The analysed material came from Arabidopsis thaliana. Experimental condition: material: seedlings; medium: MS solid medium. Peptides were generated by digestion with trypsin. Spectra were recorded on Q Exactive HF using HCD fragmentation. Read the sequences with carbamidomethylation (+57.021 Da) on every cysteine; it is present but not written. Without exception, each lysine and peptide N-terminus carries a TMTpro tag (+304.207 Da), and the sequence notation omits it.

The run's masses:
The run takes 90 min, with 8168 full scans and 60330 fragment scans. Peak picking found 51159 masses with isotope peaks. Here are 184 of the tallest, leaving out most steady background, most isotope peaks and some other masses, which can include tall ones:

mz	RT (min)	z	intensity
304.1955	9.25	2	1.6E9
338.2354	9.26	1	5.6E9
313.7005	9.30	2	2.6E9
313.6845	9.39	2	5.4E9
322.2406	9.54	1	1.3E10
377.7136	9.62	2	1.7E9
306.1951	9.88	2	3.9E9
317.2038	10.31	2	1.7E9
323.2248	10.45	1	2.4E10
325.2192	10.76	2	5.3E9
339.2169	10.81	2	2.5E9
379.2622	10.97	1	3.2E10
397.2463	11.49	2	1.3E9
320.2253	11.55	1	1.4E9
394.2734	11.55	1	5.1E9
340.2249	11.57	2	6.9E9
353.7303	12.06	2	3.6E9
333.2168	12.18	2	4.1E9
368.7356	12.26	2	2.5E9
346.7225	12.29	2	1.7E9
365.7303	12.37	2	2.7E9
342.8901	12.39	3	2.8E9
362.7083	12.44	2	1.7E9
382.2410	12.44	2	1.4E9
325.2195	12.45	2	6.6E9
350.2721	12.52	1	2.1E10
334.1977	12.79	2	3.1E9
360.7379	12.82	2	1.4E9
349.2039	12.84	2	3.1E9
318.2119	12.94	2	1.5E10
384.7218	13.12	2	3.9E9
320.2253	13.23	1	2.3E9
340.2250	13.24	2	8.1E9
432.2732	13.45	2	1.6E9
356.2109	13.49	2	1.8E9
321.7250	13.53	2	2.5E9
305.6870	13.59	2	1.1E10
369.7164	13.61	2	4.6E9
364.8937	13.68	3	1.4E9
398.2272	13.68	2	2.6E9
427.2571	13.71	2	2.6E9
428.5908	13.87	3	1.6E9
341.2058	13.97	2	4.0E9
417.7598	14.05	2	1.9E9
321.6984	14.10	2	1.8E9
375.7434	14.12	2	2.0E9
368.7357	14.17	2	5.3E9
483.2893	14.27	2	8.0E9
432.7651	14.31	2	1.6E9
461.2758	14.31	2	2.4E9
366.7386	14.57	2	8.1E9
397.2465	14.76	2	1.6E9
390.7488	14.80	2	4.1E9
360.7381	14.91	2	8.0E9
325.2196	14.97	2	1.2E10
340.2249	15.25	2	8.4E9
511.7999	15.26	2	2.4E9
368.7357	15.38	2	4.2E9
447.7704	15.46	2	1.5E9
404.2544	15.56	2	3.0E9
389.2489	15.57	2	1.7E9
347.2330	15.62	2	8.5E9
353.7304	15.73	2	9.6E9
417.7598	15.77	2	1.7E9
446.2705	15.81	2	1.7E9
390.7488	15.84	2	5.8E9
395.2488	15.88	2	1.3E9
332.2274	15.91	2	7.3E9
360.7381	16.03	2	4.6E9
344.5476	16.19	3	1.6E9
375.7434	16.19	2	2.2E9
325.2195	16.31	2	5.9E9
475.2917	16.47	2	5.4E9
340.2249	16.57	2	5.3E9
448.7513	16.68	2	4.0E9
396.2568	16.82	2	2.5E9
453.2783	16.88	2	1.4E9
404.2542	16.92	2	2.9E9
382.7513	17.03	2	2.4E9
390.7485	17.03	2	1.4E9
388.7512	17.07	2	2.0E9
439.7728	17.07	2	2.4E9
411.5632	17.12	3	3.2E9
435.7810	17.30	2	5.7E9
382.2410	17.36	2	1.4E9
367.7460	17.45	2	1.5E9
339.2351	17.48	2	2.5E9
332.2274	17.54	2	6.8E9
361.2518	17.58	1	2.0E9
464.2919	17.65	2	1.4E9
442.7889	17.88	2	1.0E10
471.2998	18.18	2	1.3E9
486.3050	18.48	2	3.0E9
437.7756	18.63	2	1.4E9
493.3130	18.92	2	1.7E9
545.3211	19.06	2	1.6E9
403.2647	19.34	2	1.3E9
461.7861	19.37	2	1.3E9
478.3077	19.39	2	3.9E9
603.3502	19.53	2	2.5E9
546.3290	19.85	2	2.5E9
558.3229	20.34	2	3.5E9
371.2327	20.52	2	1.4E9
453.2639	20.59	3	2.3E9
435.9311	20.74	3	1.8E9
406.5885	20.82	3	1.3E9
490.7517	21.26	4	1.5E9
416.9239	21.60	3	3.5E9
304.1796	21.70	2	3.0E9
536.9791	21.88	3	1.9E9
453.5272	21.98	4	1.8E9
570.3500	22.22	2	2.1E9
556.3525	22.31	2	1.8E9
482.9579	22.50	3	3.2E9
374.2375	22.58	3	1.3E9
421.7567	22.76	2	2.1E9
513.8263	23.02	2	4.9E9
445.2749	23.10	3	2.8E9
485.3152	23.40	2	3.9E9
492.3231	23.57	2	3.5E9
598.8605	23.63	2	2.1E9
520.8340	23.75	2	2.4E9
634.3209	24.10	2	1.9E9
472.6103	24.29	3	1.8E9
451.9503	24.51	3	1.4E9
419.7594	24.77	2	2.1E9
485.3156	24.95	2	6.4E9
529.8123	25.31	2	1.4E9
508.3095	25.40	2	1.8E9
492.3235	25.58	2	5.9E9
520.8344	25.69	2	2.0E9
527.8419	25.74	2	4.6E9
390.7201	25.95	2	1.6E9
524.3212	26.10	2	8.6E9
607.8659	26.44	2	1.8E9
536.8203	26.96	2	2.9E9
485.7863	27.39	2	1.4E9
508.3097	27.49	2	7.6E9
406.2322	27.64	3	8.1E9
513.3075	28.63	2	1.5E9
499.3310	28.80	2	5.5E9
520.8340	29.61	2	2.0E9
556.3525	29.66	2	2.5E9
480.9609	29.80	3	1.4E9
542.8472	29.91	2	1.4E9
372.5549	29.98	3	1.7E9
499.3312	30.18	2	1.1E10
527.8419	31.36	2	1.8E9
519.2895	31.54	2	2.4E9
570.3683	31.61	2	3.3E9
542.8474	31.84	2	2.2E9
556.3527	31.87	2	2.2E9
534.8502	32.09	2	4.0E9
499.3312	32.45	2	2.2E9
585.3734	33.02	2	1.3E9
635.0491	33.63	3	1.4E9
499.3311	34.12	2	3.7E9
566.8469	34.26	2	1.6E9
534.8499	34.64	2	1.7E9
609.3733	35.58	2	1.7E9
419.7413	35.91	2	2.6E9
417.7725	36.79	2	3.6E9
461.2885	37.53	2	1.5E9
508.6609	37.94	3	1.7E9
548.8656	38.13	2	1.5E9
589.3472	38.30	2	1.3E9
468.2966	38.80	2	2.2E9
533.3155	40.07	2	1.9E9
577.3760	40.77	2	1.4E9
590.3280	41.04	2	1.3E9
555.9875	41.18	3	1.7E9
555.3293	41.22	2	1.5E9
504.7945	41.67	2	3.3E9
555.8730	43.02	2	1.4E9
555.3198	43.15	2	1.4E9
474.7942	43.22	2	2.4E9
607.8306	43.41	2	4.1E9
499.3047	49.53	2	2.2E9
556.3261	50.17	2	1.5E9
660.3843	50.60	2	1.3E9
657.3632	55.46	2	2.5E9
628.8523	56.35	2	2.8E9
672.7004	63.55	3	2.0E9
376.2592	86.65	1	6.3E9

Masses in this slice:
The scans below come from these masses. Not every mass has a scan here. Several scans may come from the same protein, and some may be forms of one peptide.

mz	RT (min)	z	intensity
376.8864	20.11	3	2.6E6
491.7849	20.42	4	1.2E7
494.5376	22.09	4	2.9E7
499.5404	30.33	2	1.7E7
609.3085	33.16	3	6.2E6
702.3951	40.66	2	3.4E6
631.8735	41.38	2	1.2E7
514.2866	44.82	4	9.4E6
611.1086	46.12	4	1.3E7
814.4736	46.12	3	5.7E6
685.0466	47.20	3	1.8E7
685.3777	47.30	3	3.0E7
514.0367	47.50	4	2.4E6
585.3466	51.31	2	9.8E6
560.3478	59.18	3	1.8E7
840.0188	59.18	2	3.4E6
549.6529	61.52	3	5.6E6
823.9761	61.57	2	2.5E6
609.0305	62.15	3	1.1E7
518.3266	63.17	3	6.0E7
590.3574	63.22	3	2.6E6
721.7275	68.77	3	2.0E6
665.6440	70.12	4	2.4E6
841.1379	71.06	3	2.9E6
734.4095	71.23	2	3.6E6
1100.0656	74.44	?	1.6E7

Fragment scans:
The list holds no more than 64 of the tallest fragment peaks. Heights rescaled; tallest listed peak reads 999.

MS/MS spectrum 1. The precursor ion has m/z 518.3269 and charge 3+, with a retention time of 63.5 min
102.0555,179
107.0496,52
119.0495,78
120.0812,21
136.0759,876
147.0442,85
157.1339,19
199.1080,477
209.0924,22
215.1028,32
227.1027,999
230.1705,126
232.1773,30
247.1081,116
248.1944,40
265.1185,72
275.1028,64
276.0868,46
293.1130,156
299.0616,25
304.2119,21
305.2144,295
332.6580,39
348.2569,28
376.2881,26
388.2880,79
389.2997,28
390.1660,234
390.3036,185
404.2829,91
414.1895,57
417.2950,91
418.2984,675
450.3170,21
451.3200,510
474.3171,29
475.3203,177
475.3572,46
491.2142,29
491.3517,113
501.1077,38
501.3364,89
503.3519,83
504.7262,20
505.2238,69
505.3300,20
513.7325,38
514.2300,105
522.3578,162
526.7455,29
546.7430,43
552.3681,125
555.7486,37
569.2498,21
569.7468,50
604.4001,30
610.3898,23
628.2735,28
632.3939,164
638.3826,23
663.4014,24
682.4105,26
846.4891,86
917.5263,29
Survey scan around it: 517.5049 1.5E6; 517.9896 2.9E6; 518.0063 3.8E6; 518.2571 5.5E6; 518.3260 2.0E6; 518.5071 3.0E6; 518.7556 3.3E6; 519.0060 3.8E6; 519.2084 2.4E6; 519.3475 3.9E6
Match: not identified

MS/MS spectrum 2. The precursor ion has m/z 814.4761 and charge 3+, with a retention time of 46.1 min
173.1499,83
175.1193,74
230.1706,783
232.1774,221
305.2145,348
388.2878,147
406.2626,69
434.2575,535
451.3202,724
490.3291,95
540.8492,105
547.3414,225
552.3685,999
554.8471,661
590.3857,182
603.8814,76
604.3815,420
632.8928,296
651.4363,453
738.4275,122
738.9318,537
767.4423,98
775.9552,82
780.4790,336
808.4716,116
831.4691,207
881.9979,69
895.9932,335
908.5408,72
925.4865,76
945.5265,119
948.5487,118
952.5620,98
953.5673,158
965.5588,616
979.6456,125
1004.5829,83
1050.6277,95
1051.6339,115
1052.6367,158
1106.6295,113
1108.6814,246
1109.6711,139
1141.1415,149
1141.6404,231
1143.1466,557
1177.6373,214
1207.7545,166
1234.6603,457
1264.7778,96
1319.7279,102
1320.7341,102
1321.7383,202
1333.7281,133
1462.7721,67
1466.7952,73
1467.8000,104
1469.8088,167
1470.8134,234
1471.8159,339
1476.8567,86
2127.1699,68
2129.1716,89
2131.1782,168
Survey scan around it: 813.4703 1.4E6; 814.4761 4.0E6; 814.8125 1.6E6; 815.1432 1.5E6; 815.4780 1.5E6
Match: EIKEVGPDGQEVTK
ID confidence: 0.99
Ion assignments:
305.2145 → cleaved tag
406.2626 → a1
434.2575 → b1
451.3202 → y1
490.3291 → b3(2+)
547.3414 → b2
552.3685 → y2
554.8471 → b4(2+)
604.3815 → b5(2+)
632.8928 → b6(2+)
651.4363 → y3
738.9318 → b8(2+)
767.4423 → b9(2+)
780.4790 → y4
808.4716 → parent-18(3+)
831.4691 → b10(2+)
895.9932 → b11(2+)
908.5408 → y5
945.5265 → b12(2+)
965.5588 → y6
979.6456 → b3
1004.5829 → y13(2+)
1108.6814 → b4
1177.6373 → y8
1207.7545 → b5
1234.6603 → y9
1264.7778 → b6
1333.7281 → y10
1462.7721 → y11
1476.8567 → b8

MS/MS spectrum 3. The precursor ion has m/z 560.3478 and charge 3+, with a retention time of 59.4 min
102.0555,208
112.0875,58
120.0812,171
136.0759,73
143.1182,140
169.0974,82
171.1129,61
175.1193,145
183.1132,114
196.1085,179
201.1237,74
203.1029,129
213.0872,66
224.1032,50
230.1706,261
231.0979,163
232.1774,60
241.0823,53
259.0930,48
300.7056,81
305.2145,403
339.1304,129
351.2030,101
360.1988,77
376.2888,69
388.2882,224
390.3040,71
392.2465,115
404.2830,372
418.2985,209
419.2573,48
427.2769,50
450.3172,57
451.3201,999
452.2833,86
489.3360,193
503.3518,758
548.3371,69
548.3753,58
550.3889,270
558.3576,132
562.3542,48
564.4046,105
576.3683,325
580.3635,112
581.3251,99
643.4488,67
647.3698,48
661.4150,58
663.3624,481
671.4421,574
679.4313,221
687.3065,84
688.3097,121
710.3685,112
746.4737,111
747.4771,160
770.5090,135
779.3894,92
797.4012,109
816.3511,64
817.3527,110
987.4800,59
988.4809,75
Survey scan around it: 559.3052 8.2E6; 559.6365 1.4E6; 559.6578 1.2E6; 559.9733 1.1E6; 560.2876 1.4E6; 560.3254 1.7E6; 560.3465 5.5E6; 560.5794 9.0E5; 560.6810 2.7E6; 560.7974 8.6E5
Match: VVPAVTEEVK
ID confidence: 0.99
Ion assignments:
102.0555 → Imm-E
305.2145 → cleaved tag
376.2888 → a1
404.2830 → b1
451.3201 → y1
503.3518 → b2
550.3889 → y2
643.4488 → a4
661.4150 → y3-18
671.4421 → b4
679.4313 → y3
770.5090 → b5

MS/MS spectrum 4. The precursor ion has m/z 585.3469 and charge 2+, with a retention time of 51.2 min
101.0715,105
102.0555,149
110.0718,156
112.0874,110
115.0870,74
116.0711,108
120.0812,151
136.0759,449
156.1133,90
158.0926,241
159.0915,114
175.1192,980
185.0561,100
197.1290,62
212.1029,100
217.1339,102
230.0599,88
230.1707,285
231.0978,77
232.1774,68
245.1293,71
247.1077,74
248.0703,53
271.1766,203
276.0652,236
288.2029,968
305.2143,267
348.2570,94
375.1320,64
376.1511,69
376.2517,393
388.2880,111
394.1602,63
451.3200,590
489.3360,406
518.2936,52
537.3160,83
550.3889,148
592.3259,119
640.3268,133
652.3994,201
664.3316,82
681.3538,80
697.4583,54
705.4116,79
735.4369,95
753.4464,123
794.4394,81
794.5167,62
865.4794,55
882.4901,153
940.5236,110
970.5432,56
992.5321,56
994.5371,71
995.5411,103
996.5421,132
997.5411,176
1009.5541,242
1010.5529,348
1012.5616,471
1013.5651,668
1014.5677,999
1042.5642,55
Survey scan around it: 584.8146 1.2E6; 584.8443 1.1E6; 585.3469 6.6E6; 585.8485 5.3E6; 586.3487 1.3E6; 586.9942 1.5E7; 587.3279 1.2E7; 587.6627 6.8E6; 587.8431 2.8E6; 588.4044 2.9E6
Match: AIYTELR
ID confidence: 0.99
Ion assignments:
102.0555 → Imm-E
112.0874 → Imm-R-17
136.0759 → Imm-Y
158.0926 → y1-17
175.1192 → y1
271.1766 → y2-17
288.2029 → y2
305.2143 → cleaved tag
348.2570 → a1
376.1511 → internal YTE-18
376.2517 → b1
394.1602 → internal YTE
489.3360 → b2
518.2936 → y4
652.3994 → b3
664.3316 → y5-17
681.3538 → y5
735.4369 → b4-18
753.4464 → b4
794.4394 → y6
882.4901 → b5

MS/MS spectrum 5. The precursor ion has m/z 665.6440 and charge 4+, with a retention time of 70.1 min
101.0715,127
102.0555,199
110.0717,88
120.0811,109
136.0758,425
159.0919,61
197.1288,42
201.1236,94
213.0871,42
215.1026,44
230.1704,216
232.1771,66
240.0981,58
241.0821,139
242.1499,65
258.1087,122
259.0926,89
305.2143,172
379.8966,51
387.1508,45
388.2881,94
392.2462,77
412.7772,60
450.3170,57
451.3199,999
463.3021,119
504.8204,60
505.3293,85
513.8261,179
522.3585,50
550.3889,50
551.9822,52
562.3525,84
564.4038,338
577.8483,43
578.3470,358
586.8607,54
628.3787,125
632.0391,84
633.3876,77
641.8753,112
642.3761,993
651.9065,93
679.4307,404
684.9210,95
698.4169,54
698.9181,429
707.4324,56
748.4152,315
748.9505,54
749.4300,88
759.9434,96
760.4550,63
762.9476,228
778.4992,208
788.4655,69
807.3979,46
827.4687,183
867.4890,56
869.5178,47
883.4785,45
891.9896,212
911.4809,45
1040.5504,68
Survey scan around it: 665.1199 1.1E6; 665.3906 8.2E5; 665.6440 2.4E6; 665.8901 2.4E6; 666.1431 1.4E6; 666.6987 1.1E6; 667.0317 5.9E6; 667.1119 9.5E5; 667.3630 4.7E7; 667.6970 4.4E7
Match: SKTTEQLQEEVVDLK
ID confidence: 0.90
Ion assignments:
101.0715 → Imm-Q
102.0555 → Imm-E
215.1026 → internal VD
240.0981 → internal EQ-18
241.0821 → internal EE-18
242.1499 → internal QL
258.1087 → internal EQ
259.0926 → internal EE
305.2143 → cleaved tag
387.1508 → internal QEE
392.2462 → b1
412.7772 → b2(2+)
451.3199 → y1
463.3021 → b3(2+)
504.8204 → b4-18(2+)
513.8261 → b4(2+)
564.4038 → y2
578.3470 → b5(2+)
642.3761 → b6(2+)
679.4307 → y3
698.9181 → b7(2+)
762.9476 → b8(2+)
778.4992 → y4
827.4687 → b9(2+)
883.4785 → b10-17(2+)
891.9896 → b10(2+)
Probable second peptide in the scan: SIGADYEVTDGERLPLSVK (4+), giving b2 505.3293, y2 550.3889, b3 562.3525, b4 633.3876, b5 748.4152, b6 911.4809

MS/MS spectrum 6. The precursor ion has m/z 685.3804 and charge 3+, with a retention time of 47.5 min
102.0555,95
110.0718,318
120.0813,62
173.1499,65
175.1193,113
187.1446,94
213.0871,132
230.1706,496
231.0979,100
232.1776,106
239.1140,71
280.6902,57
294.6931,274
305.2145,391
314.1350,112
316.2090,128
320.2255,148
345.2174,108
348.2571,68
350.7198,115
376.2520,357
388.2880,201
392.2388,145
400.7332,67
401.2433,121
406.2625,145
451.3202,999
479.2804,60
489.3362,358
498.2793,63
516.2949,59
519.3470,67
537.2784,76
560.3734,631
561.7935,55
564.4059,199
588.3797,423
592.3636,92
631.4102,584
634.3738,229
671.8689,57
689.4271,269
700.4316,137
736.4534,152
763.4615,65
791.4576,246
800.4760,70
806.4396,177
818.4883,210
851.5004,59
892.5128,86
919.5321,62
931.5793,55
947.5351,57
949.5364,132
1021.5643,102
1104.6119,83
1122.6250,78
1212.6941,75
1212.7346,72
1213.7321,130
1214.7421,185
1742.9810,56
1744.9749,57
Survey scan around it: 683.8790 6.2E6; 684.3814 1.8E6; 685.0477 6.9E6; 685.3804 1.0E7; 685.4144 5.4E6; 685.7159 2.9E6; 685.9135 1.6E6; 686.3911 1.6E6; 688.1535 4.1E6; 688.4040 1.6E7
Match: AIAACTETIETHK via the M+1 peak
ID confidence: 0.99
Ion assignments:
102.0555 → Imm-E
110.0718 → Imm-H
213.0871 → internal TE-18
231.0979 → internal TE
239.1140 → internal TH
294.6931 → y2(2+)
305.2145 → cleaved tag
345.2174 → y3(2+)
348.2571 → a1
376.2520 → b1
400.7332 → y4-18(2+)
451.3202 → y1
489.3362 → b2
560.3734 → b3
588.3797 → y2
631.4102 → b4
689.4271 → y3

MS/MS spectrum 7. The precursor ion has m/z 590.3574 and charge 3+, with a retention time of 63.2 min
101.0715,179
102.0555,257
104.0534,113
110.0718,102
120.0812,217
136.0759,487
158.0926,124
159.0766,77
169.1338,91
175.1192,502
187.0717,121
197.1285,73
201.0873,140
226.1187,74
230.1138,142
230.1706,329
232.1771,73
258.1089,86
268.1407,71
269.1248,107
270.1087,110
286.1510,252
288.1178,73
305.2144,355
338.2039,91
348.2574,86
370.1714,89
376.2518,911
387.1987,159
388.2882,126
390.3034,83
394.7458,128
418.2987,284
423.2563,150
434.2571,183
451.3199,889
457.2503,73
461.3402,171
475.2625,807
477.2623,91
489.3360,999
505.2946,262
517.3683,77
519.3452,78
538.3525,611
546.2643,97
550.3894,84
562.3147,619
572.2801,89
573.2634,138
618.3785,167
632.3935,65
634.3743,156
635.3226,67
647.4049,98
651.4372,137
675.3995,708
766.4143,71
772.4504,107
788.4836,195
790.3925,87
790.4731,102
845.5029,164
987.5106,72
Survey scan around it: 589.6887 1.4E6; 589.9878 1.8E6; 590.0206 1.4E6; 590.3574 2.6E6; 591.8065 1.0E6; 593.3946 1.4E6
Match: EQILGAEALSK via the M+2 peak
ID confidence: 0.99
Ion assignments:
101.0715 → Imm-Q
102.0555 → Imm-E
258.1089 → internal GAE
305.2144 → cleaved tag
434.2571 → b1
451.3199 → y1
538.3525 → y2
562.3147 → b2
647.4049 → a3
651.4372 → y3
675.3995 → b3
788.4836 → b4
845.5029 → b5

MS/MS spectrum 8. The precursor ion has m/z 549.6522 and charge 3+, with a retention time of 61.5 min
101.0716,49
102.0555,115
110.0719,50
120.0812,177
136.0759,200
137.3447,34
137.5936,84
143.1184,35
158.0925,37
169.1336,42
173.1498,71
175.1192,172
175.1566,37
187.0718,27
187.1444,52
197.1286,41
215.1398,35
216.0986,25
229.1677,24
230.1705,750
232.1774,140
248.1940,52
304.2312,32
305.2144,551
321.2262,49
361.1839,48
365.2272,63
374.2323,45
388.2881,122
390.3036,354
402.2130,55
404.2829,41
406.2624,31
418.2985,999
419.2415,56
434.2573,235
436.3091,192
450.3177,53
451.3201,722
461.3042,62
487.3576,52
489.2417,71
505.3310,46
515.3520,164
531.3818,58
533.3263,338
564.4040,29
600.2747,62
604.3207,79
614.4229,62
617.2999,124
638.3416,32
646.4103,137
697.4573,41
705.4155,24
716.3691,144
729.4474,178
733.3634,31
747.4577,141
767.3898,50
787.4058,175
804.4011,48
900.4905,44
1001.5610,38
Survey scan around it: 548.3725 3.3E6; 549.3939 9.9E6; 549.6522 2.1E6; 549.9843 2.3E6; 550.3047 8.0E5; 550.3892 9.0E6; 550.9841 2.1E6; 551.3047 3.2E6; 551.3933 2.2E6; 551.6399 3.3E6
Match: EVITLAVQQGER
ID confidence: 0.99
Ion assignments:
101.0716 → Imm-Q
102.0555 → Imm-E
158.0925 → y1-17
175.1192 → y1
305.2144 → cleaved tag
361.1839 → y3
406.2624 → a1
434.2573 → b1
489.2417 → y4
505.3310 → a2
533.3263 → b2
600.2747 → y5-17
617.2999 → y5
646.4103 → b3
716.3691 → y6
729.4474 → b4-18
747.4577 → b4
787.4058 → y7
900.4905 → y8

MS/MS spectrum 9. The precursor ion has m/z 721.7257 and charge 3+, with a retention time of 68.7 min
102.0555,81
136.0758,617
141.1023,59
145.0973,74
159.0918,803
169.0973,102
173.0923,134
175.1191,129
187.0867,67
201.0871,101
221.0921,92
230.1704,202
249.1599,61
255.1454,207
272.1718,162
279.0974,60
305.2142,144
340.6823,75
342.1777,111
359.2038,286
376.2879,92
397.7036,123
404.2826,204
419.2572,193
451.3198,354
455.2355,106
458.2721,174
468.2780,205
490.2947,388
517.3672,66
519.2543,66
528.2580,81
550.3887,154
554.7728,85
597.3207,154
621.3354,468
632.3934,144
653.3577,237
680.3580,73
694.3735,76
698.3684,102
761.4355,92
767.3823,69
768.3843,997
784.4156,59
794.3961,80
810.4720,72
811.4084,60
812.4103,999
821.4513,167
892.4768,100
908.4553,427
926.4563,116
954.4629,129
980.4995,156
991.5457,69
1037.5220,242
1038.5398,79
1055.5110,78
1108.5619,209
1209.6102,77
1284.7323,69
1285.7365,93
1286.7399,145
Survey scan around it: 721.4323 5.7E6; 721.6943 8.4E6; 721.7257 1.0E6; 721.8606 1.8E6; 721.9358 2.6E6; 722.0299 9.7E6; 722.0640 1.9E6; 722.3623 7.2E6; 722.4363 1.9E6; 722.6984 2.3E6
Match: YPEVDM[Oxidation]AVM[Oxidation]IQVK
ID confidence: 0.98
Ion assignments:
102.0555 → Imm-E
136.0758 → Imm-Y
305.2142 → cleaved tag
451.3198 → y1
468.2780 → b1
550.3887 → y2
694.3735 → b3
1055.5110 → b6

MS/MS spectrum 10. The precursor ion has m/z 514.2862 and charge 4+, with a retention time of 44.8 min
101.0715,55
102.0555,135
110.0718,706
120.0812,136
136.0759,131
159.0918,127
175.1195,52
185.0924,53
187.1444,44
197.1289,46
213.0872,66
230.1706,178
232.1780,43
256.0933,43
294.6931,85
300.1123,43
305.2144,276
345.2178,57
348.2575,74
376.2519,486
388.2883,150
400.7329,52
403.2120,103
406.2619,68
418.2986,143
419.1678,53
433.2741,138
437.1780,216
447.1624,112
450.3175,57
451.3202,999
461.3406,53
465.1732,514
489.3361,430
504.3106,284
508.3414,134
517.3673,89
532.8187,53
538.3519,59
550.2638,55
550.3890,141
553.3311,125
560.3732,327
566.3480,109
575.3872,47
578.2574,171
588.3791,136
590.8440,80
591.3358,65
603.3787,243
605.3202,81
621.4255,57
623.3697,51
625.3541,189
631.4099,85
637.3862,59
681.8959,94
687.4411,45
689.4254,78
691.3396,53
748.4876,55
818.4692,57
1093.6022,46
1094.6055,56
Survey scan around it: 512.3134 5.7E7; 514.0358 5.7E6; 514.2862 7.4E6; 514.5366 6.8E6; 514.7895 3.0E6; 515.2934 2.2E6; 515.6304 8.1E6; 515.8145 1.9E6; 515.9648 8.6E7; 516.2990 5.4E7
Match: AIAACTETIETHK via the M+1 peak
ID confidence: 0.99
Ion assignments:
102.0555 → Imm-E
110.0718 → Imm-H
294.6931 → y2(2+)
305.2144 → cleaved tag
345.2178 → y3(2+)
348.2575 → a1
376.2519 → b1
400.7329 → y4-18(2+)
451.3202 → y1
461.3406 → a2
489.3361 → b2
560.3732 → b3
588.3791 → y2
631.4099 → b4
689.4254 → y3
818.4692 → y4

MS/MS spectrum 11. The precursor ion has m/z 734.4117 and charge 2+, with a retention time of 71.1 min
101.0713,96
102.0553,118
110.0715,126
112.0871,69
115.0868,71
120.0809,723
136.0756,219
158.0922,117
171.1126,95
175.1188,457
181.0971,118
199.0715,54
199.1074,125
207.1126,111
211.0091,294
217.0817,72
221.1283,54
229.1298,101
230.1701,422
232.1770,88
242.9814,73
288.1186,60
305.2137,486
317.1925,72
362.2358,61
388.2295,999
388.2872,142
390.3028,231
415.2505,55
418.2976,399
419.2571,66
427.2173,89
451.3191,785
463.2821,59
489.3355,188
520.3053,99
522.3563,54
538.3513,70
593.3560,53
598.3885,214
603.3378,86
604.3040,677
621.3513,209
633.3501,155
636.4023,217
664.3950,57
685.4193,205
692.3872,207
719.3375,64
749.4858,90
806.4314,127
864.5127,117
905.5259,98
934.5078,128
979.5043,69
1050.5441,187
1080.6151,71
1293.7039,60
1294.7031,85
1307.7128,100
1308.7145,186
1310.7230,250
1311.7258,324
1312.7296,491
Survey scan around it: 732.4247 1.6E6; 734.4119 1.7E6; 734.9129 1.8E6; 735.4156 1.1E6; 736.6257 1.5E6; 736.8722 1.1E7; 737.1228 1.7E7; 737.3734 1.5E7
Match: IAFLDTDAAAR
ID confidence: 0.99
Ion assignments:
112.0871 → Imm-R-17
120.0809 → Imm-F
158.0922 → y1-17
175.1188 → y1
229.1298 → y2-17
288.1186 → internal TDA
305.2137 → cleaved tag
317.1925 → y3
388.2295 → y4
390.3028 → a1
418.2976 → b1
489.3355 → b2
604.3040 → y6
636.4023 → b3
719.3375 → y7
749.4858 → b4
864.5127 → b5
1293.7039 → b10
1294.7031 → b10 M+1

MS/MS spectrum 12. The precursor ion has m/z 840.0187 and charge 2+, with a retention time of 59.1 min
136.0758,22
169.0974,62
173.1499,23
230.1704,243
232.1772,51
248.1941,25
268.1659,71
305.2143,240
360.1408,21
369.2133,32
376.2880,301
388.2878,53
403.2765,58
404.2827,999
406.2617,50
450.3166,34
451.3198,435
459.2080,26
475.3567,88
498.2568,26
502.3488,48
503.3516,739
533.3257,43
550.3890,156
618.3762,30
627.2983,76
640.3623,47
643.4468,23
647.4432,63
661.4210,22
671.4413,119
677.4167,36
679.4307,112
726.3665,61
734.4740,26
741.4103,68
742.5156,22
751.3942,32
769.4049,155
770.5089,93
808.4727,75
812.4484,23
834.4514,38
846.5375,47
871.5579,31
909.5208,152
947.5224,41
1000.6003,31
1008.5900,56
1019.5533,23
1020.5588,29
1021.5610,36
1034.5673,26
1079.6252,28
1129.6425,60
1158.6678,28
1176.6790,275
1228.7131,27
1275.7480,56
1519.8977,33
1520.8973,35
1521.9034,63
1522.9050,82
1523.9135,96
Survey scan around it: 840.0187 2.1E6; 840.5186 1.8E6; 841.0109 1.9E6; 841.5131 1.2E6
Same neutral mass as scan 3, in a different charge state and at about the same time. Shared peaks include that scan's b1, b2, b4, b5, y1, y2 and y3.
Match: VVPAVTEEVK
ID confidence: 0.99
Ion assignments:
169.0974 → internal PA
268.1659 → internal VPA
305.2143 → cleaved tag
360.1408 → internal TEE
369.2133 → internal PAVT
376.2880 → a1
404.2827 → b1
451.3198 → y1
459.2080 → internal VTEE
475.3567 → a2
498.2568 → internal PAVTE
503.3516 → b2
550.3890 → y2
627.2983 → internal PAVTEE
643.4468 → a4
661.4210 → y3-18
671.4413 → b4
679.4307 → y3
742.5156 → a5
770.5089 → b5
808.4727 → y4
871.5579 → b6
909.5208 → y5
1000.6003 → b7
1008.5900 → y6
1079.6252 → y7
1129.6425 → b8
1158.6678 → y8-18
1176.6790 → y8
1228.7131 → b9
1275.7480 → y9
Probable second peptide in the scan: VVDTDLSPVK (2+), giving b3 618.3762, y3 647.4432, y4 734.4740, b5 834.4514, b7 1034.5673

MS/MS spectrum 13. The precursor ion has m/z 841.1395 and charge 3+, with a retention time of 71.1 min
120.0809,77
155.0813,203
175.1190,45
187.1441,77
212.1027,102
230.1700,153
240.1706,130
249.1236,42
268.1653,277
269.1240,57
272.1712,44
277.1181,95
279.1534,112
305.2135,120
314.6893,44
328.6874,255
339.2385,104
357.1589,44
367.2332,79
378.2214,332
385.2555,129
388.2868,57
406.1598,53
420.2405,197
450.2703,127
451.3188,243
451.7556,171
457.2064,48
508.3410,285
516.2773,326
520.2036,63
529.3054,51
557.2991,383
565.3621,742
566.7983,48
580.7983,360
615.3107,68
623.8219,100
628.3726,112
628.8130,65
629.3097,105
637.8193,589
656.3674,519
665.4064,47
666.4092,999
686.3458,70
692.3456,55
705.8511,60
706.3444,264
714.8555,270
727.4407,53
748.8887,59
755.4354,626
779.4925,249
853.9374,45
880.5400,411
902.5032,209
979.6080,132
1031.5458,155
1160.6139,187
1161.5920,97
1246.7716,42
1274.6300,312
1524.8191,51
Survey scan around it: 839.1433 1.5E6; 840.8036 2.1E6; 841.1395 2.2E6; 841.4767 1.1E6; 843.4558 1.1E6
Match: DHVVFEENPGLVTITGGK via the M+1 peak
ID confidence: 0.99
Ion assignments:
120.0809 → Imm-F
155.0813 → internal PG
212.1027 → internal NP
249.1236 → internal FE-28
268.1653 → internal PGL
269.1240 → internal NPG
277.1181 → internal FE
279.1534 → b2(2+)
305.2135 → cleaved tag
328.6874 → b3(2+)
367.2332 → internal PGLV
378.2214 → b4(2+)
406.1598 → internal FEE
420.2405 → b1
451.3188 → y1
451.7556 → b5(2+)
508.3410 → y2
516.2773 → b6(2+)
520.2036 → internal FEEN
529.3054 → a2
557.2991 → b2
565.3621 → y3
580.7983 → b7(2+)
628.3726 → a3
628.8130 → b8-18(2+)
629.3097 → b8-17(2+)
637.8193 → b8(2+)
656.3674 → b3
666.4092 → y4
686.3458 → b9(2+)
705.8511 → b10-18(2+)
706.3444 → b10-17(2+)
714.8555 → b10(2+)
727.4407 → a4
755.4354 → b4
779.4925 → y5
880.5400 → y6
902.5032 → b5
979.6080 → y7
1031.5458 → b6
1246.7716 → y10
1274.6300 → b8

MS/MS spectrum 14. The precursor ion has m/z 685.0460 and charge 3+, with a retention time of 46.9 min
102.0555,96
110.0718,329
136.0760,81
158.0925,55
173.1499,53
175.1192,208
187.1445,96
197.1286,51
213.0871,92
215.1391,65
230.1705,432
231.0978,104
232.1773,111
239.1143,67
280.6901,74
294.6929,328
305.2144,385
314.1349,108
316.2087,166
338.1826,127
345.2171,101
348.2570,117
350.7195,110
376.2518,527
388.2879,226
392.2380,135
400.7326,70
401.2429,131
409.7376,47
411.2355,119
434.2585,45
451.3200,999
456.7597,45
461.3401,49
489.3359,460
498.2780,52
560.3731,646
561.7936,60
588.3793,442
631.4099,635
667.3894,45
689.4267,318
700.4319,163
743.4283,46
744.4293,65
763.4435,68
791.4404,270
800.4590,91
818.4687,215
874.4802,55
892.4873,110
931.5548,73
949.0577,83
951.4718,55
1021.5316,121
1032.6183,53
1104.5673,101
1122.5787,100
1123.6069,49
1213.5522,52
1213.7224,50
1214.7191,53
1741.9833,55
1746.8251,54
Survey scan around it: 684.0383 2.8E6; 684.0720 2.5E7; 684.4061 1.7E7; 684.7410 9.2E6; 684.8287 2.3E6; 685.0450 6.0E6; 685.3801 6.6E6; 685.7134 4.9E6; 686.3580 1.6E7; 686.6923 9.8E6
Match: AIAACTETIETHK
ID confidence: 0.99
Ion assignments:
102.0555 → Imm-E
110.0718 → Imm-H
187.1445 → internal TI-28
197.1286 → internal TI-18
213.0871 → internal TE-18
215.1391 → internal TI
231.0978 → internal TE
239.1143 → internal TH
294.6929 → y2(2+)
305.2144 → cleaved tag
345.2171 → y3(2+)
348.2570 → a1
376.2518 → b1
400.7326 → y4-18(2+)
409.7376 → y4(2+)
451.3200 → y1
461.3401 → a2
489.3359 → b2
560.3731 → b3
588.3793 → y2
631.4099 → b4
689.4267 → y3
763.4435 → a5
791.4404 → b5
800.4590 → y4-18
818.4687 → y4
874.4802 → b6-18
892.4873 → b6
931.5548 → y5
1021.5316 → b7
1104.5673 → b8-18
1122.5787 → b8

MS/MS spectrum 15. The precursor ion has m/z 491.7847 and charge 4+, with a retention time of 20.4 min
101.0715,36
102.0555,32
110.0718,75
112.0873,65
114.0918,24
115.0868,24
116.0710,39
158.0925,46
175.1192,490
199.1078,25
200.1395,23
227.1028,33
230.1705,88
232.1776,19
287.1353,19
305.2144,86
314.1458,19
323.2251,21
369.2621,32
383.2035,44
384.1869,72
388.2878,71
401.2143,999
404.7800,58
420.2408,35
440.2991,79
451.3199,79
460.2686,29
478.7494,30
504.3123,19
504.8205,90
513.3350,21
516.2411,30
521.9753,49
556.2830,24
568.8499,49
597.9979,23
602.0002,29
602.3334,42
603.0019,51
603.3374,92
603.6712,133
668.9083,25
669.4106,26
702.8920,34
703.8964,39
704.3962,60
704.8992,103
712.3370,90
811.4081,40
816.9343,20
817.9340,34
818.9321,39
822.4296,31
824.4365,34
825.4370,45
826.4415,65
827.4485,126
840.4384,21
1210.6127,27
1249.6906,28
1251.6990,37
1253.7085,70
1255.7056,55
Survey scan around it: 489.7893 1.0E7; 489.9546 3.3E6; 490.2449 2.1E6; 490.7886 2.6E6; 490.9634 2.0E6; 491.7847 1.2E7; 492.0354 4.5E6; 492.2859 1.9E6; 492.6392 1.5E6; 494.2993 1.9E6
Match: KAAEQVGRDPER
ID confidence: 0.99
Ion assignments:
101.0715 → Imm-Q
102.0555 → Imm-E
112.0873 → Imm-R-17
158.0925 → y1-17
175.1192 → y1
199.1078 → internal PE-28
227.1028 → internal PE
287.1353 → y2-17
305.2144 → cleaved tag
369.2621 → b1(2+)
383.2035 → y3-18
384.1869 → y3-17
401.2143 → y3
404.7800 → b2(2+)
440.2991 → b3(2+)
478.7494 → y8(2+)
504.8205 → b4(2+)
516.2411 → y4
521.9753 → b9(3+)
568.8499 → b5(2+)
712.3370 → y6-17
811.4081 → y7-17

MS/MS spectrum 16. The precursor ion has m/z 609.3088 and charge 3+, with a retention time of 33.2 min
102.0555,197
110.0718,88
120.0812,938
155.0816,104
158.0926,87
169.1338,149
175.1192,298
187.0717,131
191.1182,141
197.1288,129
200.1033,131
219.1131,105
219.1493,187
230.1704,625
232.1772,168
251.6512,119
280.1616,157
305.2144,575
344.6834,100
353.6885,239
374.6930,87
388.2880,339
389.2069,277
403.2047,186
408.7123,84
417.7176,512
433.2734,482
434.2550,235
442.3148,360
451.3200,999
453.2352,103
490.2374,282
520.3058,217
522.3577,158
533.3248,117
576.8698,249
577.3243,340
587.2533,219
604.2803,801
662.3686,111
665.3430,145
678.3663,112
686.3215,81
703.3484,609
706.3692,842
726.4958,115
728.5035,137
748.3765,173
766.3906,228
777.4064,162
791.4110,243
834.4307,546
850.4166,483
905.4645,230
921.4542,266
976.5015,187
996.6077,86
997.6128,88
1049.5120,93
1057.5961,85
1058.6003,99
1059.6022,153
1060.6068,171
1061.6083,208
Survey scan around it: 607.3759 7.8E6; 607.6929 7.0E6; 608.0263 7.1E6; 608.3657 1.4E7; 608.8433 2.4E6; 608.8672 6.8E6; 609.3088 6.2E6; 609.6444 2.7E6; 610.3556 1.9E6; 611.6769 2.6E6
Match: QSGEAGAAFVNSGGNR
ID confidence: 0.99
Ion assignments:
102.0555 → Imm-E
120.0812 → Imm-F
158.0926 → y1-17
175.1192 → y1
187.0717 → internal GE
191.1182 → internal AF-28
200.1033 → internal AGA
219.1131 → internal AF
305.2144 → cleaved tag
403.2047 → y4
433.2734 → b1
490.2374 → y5
520.3058 → b2
577.3243 → b3
587.2533 → y6-17
604.2803 → y6
686.3215 → y7-17
703.3484 → y7
706.3692 → b4
777.4064 → b5
834.4307 → b6
850.4166 → y8
905.4645 → b7
921.4542 → y9
976.5015 → b8
1049.5120 → y11

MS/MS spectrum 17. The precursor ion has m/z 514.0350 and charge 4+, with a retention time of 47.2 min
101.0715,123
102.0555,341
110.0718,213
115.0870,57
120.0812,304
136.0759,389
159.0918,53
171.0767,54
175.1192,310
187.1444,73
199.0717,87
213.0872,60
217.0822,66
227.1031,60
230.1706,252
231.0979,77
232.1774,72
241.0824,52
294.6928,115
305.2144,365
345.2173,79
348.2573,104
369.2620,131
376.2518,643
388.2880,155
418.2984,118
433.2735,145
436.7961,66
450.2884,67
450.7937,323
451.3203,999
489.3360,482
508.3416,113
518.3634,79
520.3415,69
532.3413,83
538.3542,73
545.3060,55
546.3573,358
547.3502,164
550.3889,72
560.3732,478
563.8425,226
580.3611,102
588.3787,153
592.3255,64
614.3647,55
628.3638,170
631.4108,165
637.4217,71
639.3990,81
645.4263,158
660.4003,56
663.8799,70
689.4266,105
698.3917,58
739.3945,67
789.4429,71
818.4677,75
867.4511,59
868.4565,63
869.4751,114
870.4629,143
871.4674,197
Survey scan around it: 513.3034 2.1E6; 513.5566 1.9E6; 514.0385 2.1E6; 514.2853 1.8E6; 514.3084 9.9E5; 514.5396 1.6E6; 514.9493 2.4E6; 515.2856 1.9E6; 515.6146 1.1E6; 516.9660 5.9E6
The same neutral mass as scan 14, in a different charge state and at about the same time. Shared peaks include scan 14's b3, b4, y1, y2, y2(2+), y3, y3(2+) and y4.
Match: AIAACTETIETHK
ID confidence: 0.99
Ion assignments:
102.0555 → Imm-E
110.0718 → Imm-H
294.6928 → y2(2+)
305.2144 → cleaved tag
345.2173 → y3(2+)
348.2573 → a1
376.2518 → b1
451.3203 → y1
489.3360 → b2
560.3732 → b3
588.3787 → y2
631.4108 → b4
689.4266 → y3
818.4677 → y4

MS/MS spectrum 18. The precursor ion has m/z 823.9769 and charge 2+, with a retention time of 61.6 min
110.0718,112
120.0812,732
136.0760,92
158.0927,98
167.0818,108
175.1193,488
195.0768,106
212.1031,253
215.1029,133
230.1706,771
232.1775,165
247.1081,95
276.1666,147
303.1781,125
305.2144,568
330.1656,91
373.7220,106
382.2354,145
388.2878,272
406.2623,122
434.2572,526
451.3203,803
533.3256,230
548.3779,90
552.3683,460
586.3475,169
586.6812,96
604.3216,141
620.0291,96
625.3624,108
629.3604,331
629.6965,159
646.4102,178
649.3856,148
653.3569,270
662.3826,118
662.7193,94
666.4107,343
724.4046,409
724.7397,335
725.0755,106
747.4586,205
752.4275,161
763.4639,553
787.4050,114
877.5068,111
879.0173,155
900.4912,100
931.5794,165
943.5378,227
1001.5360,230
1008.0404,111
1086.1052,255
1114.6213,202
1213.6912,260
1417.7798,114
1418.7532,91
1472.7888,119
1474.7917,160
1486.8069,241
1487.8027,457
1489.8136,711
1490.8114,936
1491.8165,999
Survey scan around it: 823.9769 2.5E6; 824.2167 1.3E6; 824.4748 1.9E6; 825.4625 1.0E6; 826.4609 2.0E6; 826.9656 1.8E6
Same neutral mass as scan 8, at another charge and at about the same time. The peaks in common include scan 8's b1, b2, b3, b4, y1, y7 and y8.
Match: EVITLAVQQGER
ID confidence: 0.99
Ion assignments:
158.0927 → y1-17
175.1193 → y1
305.2144 → cleaved tag
406.2623 → a1
434.2572 → b1
533.3256 → b2
646.4102 → b3
747.4586 → b4
787.4050 → y7
900.4912 → y8
931.5794 → b6
1001.5360 → y9
1114.6213 → y10
1213.6912 → y11

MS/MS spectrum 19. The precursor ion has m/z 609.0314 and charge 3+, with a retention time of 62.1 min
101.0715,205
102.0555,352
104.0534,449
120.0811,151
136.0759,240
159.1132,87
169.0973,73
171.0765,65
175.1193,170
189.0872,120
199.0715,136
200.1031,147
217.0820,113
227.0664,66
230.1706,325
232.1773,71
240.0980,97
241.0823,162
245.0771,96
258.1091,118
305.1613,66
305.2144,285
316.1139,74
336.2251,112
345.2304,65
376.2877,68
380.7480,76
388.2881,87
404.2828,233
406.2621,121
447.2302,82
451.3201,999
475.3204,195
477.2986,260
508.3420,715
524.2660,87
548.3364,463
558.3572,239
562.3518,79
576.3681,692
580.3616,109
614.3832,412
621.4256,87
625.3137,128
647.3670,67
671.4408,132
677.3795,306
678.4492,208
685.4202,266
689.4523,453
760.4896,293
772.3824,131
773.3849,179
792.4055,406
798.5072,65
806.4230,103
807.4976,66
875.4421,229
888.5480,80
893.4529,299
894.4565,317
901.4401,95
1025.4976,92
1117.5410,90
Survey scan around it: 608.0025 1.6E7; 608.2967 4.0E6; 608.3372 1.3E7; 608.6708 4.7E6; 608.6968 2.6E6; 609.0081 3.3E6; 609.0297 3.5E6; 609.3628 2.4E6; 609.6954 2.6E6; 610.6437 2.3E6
Match: VATIAQEEGLGK via the M+1 peak
ID confidence: 0.99
Ion assignments:
101.0715 → Imm-Q
102.0555 → Imm-E
305.2144 → cleaved tag
316.1139 → internal EEG
376.2877 → a1
404.2828 → b1
451.3201 → y1
475.3204 → b2
508.3420 → y2
558.3572 → b3-18
576.3681 → b3
621.4256 → y3
671.4408 → b4-18
678.4492 → y4
689.4523 → b4
760.4896 → b5
807.4976 → y5
888.5480 → b6

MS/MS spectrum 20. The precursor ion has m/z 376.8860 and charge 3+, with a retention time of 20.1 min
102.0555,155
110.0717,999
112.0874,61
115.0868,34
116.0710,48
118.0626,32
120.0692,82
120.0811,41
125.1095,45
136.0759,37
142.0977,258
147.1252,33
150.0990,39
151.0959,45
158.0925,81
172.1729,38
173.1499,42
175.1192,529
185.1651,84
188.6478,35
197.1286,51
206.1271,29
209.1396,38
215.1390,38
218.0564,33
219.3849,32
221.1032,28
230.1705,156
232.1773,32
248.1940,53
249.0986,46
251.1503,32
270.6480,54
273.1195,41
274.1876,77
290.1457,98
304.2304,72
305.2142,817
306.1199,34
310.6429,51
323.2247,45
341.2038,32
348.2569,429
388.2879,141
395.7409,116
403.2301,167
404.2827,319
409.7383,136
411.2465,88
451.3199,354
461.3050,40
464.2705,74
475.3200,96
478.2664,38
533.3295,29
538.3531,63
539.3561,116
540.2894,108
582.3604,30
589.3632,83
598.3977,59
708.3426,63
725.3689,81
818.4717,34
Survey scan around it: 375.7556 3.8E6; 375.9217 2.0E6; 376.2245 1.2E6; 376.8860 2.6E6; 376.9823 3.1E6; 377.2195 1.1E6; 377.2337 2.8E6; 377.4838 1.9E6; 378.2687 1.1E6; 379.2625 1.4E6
Match: VANHLDR
ID confidence: 0.99
Ion assignments:
110.0717 → Imm-H
112.0874 → Imm-R-17
158.0925 → y1-17
175.1192 → y1
270.6480 → y4(2+)
273.1195 → y2-17
290.1457 → y2
305.2142 → cleaved tag
403.2301 → y3
404.2827 → b1
475.3200 → b2
540.2894 → y4
589.3632 → b3
708.3426 → y6-17
725.3689 → y6

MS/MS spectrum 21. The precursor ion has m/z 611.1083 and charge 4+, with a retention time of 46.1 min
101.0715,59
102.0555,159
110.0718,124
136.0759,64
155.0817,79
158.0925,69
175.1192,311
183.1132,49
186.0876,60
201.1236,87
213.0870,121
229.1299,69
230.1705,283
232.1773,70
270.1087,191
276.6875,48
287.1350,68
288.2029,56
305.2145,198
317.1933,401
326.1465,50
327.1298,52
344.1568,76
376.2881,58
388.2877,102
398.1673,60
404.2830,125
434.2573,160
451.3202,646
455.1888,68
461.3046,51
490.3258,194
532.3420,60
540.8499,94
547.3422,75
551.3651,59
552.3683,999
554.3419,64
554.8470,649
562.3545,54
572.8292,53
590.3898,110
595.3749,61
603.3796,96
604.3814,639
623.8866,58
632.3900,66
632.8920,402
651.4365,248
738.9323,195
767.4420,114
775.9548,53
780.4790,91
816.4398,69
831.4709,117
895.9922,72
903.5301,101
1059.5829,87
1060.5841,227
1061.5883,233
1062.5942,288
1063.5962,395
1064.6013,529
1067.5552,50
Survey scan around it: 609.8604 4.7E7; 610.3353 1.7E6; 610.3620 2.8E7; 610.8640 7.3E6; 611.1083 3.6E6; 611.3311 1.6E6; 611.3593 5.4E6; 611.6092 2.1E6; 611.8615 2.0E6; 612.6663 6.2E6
Same neutral mass as scan 2, at another charge and at about the same time. Shared peaks include that scan's b8(2+), b9(2+), b10(2+), b11(2+), y1, y2, y3 and y4.
Match: EIKEVGPDGQEVTK
ID confidence: 0.99
Ion assignments:
101.0715 → Imm-Q
102.0555 → Imm-E
155.0817 → internal GP
158.0925 → internal GQ-28
183.1132 → internal VT-18
186.0876 → internal GQ
201.1236 → internal VT
213.0870 → internal PD
270.1087 → internal GPD
276.6875 → y2(2+)
305.2145 → cleaved tag
327.1298 → internal GPDG
398.1673 → internal PDGQ
434.2573 → b1
451.3202 → y1
490.3258 → b3(2+)
547.3422 → b2
552.3683 → y2
554.8470 → b4(2+)
562.3545 → internal KE
595.3749 → b5-18(2+)
604.3814 → b5(2+)
623.8866 → b6-18(2+)
632.8920 → b6(2+)
651.4365 → y3
738.9323 → b8(2+)
767.4420 → b9(2+)
780.4790 → y4
831.4709 → b10(2+)
895.9922 → b11(2+)

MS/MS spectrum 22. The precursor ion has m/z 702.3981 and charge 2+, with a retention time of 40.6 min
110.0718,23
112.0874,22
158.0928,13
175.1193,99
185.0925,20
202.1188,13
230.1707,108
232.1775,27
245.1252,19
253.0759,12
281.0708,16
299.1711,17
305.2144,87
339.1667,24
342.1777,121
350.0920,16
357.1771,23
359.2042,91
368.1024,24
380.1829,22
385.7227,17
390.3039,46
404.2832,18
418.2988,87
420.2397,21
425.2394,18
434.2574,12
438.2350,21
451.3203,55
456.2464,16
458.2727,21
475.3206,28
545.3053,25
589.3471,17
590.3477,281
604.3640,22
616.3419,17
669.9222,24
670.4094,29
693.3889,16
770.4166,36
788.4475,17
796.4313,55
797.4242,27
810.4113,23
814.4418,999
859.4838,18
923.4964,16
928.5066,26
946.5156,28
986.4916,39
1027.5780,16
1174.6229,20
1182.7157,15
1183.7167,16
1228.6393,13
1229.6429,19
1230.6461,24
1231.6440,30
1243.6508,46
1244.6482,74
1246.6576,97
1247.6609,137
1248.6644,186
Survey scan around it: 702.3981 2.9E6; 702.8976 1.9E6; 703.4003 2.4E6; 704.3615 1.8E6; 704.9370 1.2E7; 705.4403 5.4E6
Match: LGDPTASVPSR
ID confidence: 0.99
Ion assignments:
112.0874 → Imm-R-17
158.0928 → y1-17
175.1193 → y1
185.0925 → internal PS
245.1252 → y2-17
305.2144 → cleaved tag
342.1777 → y3-17
357.1771 → internal PTAS
359.2042 → y3
390.3039 → a1
418.2988 → b1
456.2464 → internal PTASV
458.2727 → y4
475.3206 → b2
545.3053 → y5
590.3477 → b3
616.3419 → y6
693.3889 → parent-18(2+)
788.4475 → b5
796.4313 → y8-18
814.4418 → y8
859.4838 → b6
928.5066 → b7-18
946.5156 → b7
986.4916 → y10
1027.5780 → b8-18

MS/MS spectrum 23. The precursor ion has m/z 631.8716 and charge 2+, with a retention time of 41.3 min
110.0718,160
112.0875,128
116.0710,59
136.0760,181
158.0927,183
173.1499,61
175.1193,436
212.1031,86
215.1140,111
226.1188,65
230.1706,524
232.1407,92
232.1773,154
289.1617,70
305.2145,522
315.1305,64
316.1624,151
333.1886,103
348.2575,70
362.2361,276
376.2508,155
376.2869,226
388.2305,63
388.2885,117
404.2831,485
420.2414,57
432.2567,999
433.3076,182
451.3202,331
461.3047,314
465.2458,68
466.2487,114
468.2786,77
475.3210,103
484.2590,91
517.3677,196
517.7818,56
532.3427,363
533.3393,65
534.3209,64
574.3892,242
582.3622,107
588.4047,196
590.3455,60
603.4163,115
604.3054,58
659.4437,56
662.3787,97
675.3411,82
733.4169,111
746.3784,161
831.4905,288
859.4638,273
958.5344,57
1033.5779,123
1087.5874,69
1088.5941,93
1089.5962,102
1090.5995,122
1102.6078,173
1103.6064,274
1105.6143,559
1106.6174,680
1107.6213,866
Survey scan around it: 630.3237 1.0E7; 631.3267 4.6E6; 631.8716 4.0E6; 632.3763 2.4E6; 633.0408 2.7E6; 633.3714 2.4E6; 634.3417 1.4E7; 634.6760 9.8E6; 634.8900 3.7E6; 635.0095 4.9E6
Match: VIAAGDVTGR
ID confidence: 0.99
Ion assignments:
112.0875 → Imm-R-17
158.0927 → y1-17
175.1193 → y1
215.1140 → y2-17
232.1407 → y2
305.2145 → cleaved tag
315.1305 → internal AAGD
316.1624 → y3-17
333.1886 → y3
376.2869 → a1
404.2831 → b1
432.2567 → y4
517.3677 → b2
588.4047 → b3
604.3054 → y6
659.4437 → b4
675.3411 → y7
746.3784 → y8
831.4905 → b6
859.4638 → y9

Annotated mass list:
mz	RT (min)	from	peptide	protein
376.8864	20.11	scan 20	VANHLDR	Pyridoxal phosphate homeostasis protein (F4JVS4)
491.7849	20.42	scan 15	KAAEQVGRDPER	Pyridoxal phosphate homeostasis protein (F4JVS4)
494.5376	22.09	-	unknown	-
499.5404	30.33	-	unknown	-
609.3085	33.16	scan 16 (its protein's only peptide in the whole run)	QSGEAGAAFVNSGGNR	DUF1995 domain-containing protein (A0A5S9Y7W3) (rests on one peptide)
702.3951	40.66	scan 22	LGDPTASVPSR	SDP6
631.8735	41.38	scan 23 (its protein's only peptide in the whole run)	VIAAGDVTGR	Uncharacterized protein At2g18900 (O64620) (rests on one peptide)
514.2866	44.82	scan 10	AIAACTETIETHK via the M+1 peak	At2g40290
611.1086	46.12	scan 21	EIKEVGPDGQEVTK	At2g40290
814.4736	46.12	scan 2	EIKEVGPDGQEVTK	At2g40290
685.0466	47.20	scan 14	AIAACTETIETHK	At2g40290
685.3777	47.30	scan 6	AIAACTETIETHK via the M+1 peak	At2g40290
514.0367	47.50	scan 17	AIAACTETIETHK	At2g40290
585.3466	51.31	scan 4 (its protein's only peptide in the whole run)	AIYTELR	GCS1 (rests on one peptide)
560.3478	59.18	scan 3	VVPAVTEEVK	At2g40290
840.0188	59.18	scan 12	VVPAVTEEVK	At2g40290
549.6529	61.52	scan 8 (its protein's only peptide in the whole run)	EVITLAVQQGER	Helicase ATP-binding domain-containing protein (A0A178UJD5) (rests on one peptide)
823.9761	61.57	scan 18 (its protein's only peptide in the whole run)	EVITLAVQQGER	Helicase ATP-binding domain-containing protein (A0A178UJD5) (rests on one peptide)
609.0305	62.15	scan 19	VATIAQEEGLGK via the M+1 peak	SDP6
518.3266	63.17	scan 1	unknown	-
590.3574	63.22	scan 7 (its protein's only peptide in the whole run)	EQILGAEALSK via the M+2 peak	GCS1 (rests on one peptide)
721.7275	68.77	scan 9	YPEVDM[Oxidation]AVM[Oxidation]IQVK	At2g40290
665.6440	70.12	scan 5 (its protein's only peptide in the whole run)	SKTTEQLQEEVVDLK	RPL29 (rests on one peptide)
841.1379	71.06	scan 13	DHVVFEENPGLVTITGGK via the M+1 peak	SDP6
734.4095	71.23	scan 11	IAFLDTDAAAR	SDP6
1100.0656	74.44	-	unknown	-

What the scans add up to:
- Scans 2, 3, 6, 9, 10, 12, 14, 17 and 21: 4 peptides of Eukaryotic translation initiation factor 2 subunit alpha homolog (At2g40290, Q9SIZ2). These scans cover residues 17-29, 166-189 and 270-282 of its 344 residues.
- Scans 4 and 7: 2 peptides of Mannosyl-oligosaccharide glucosidase GCS1 (GCS1, F4HTM3). These scans cover residues 481-491 and 794-800 of its 852 residues.
- Scans 11, 13, 19 and 22: 4 peptides of Glycerol-3-phosphate dehydrogenase SDP6, mitochondrial (SDP6, Q9SS48). These scans cover residues 48-58, 421-438, 525-536 and 571-581 of its 629 residues.
- Scans 15 and 20: 2 peptides of Pyridoxal phosphate homeostasis protein (At4g26860, F4JVS4). These scans cover residues 23-34 and 113-119 of its 254 residues.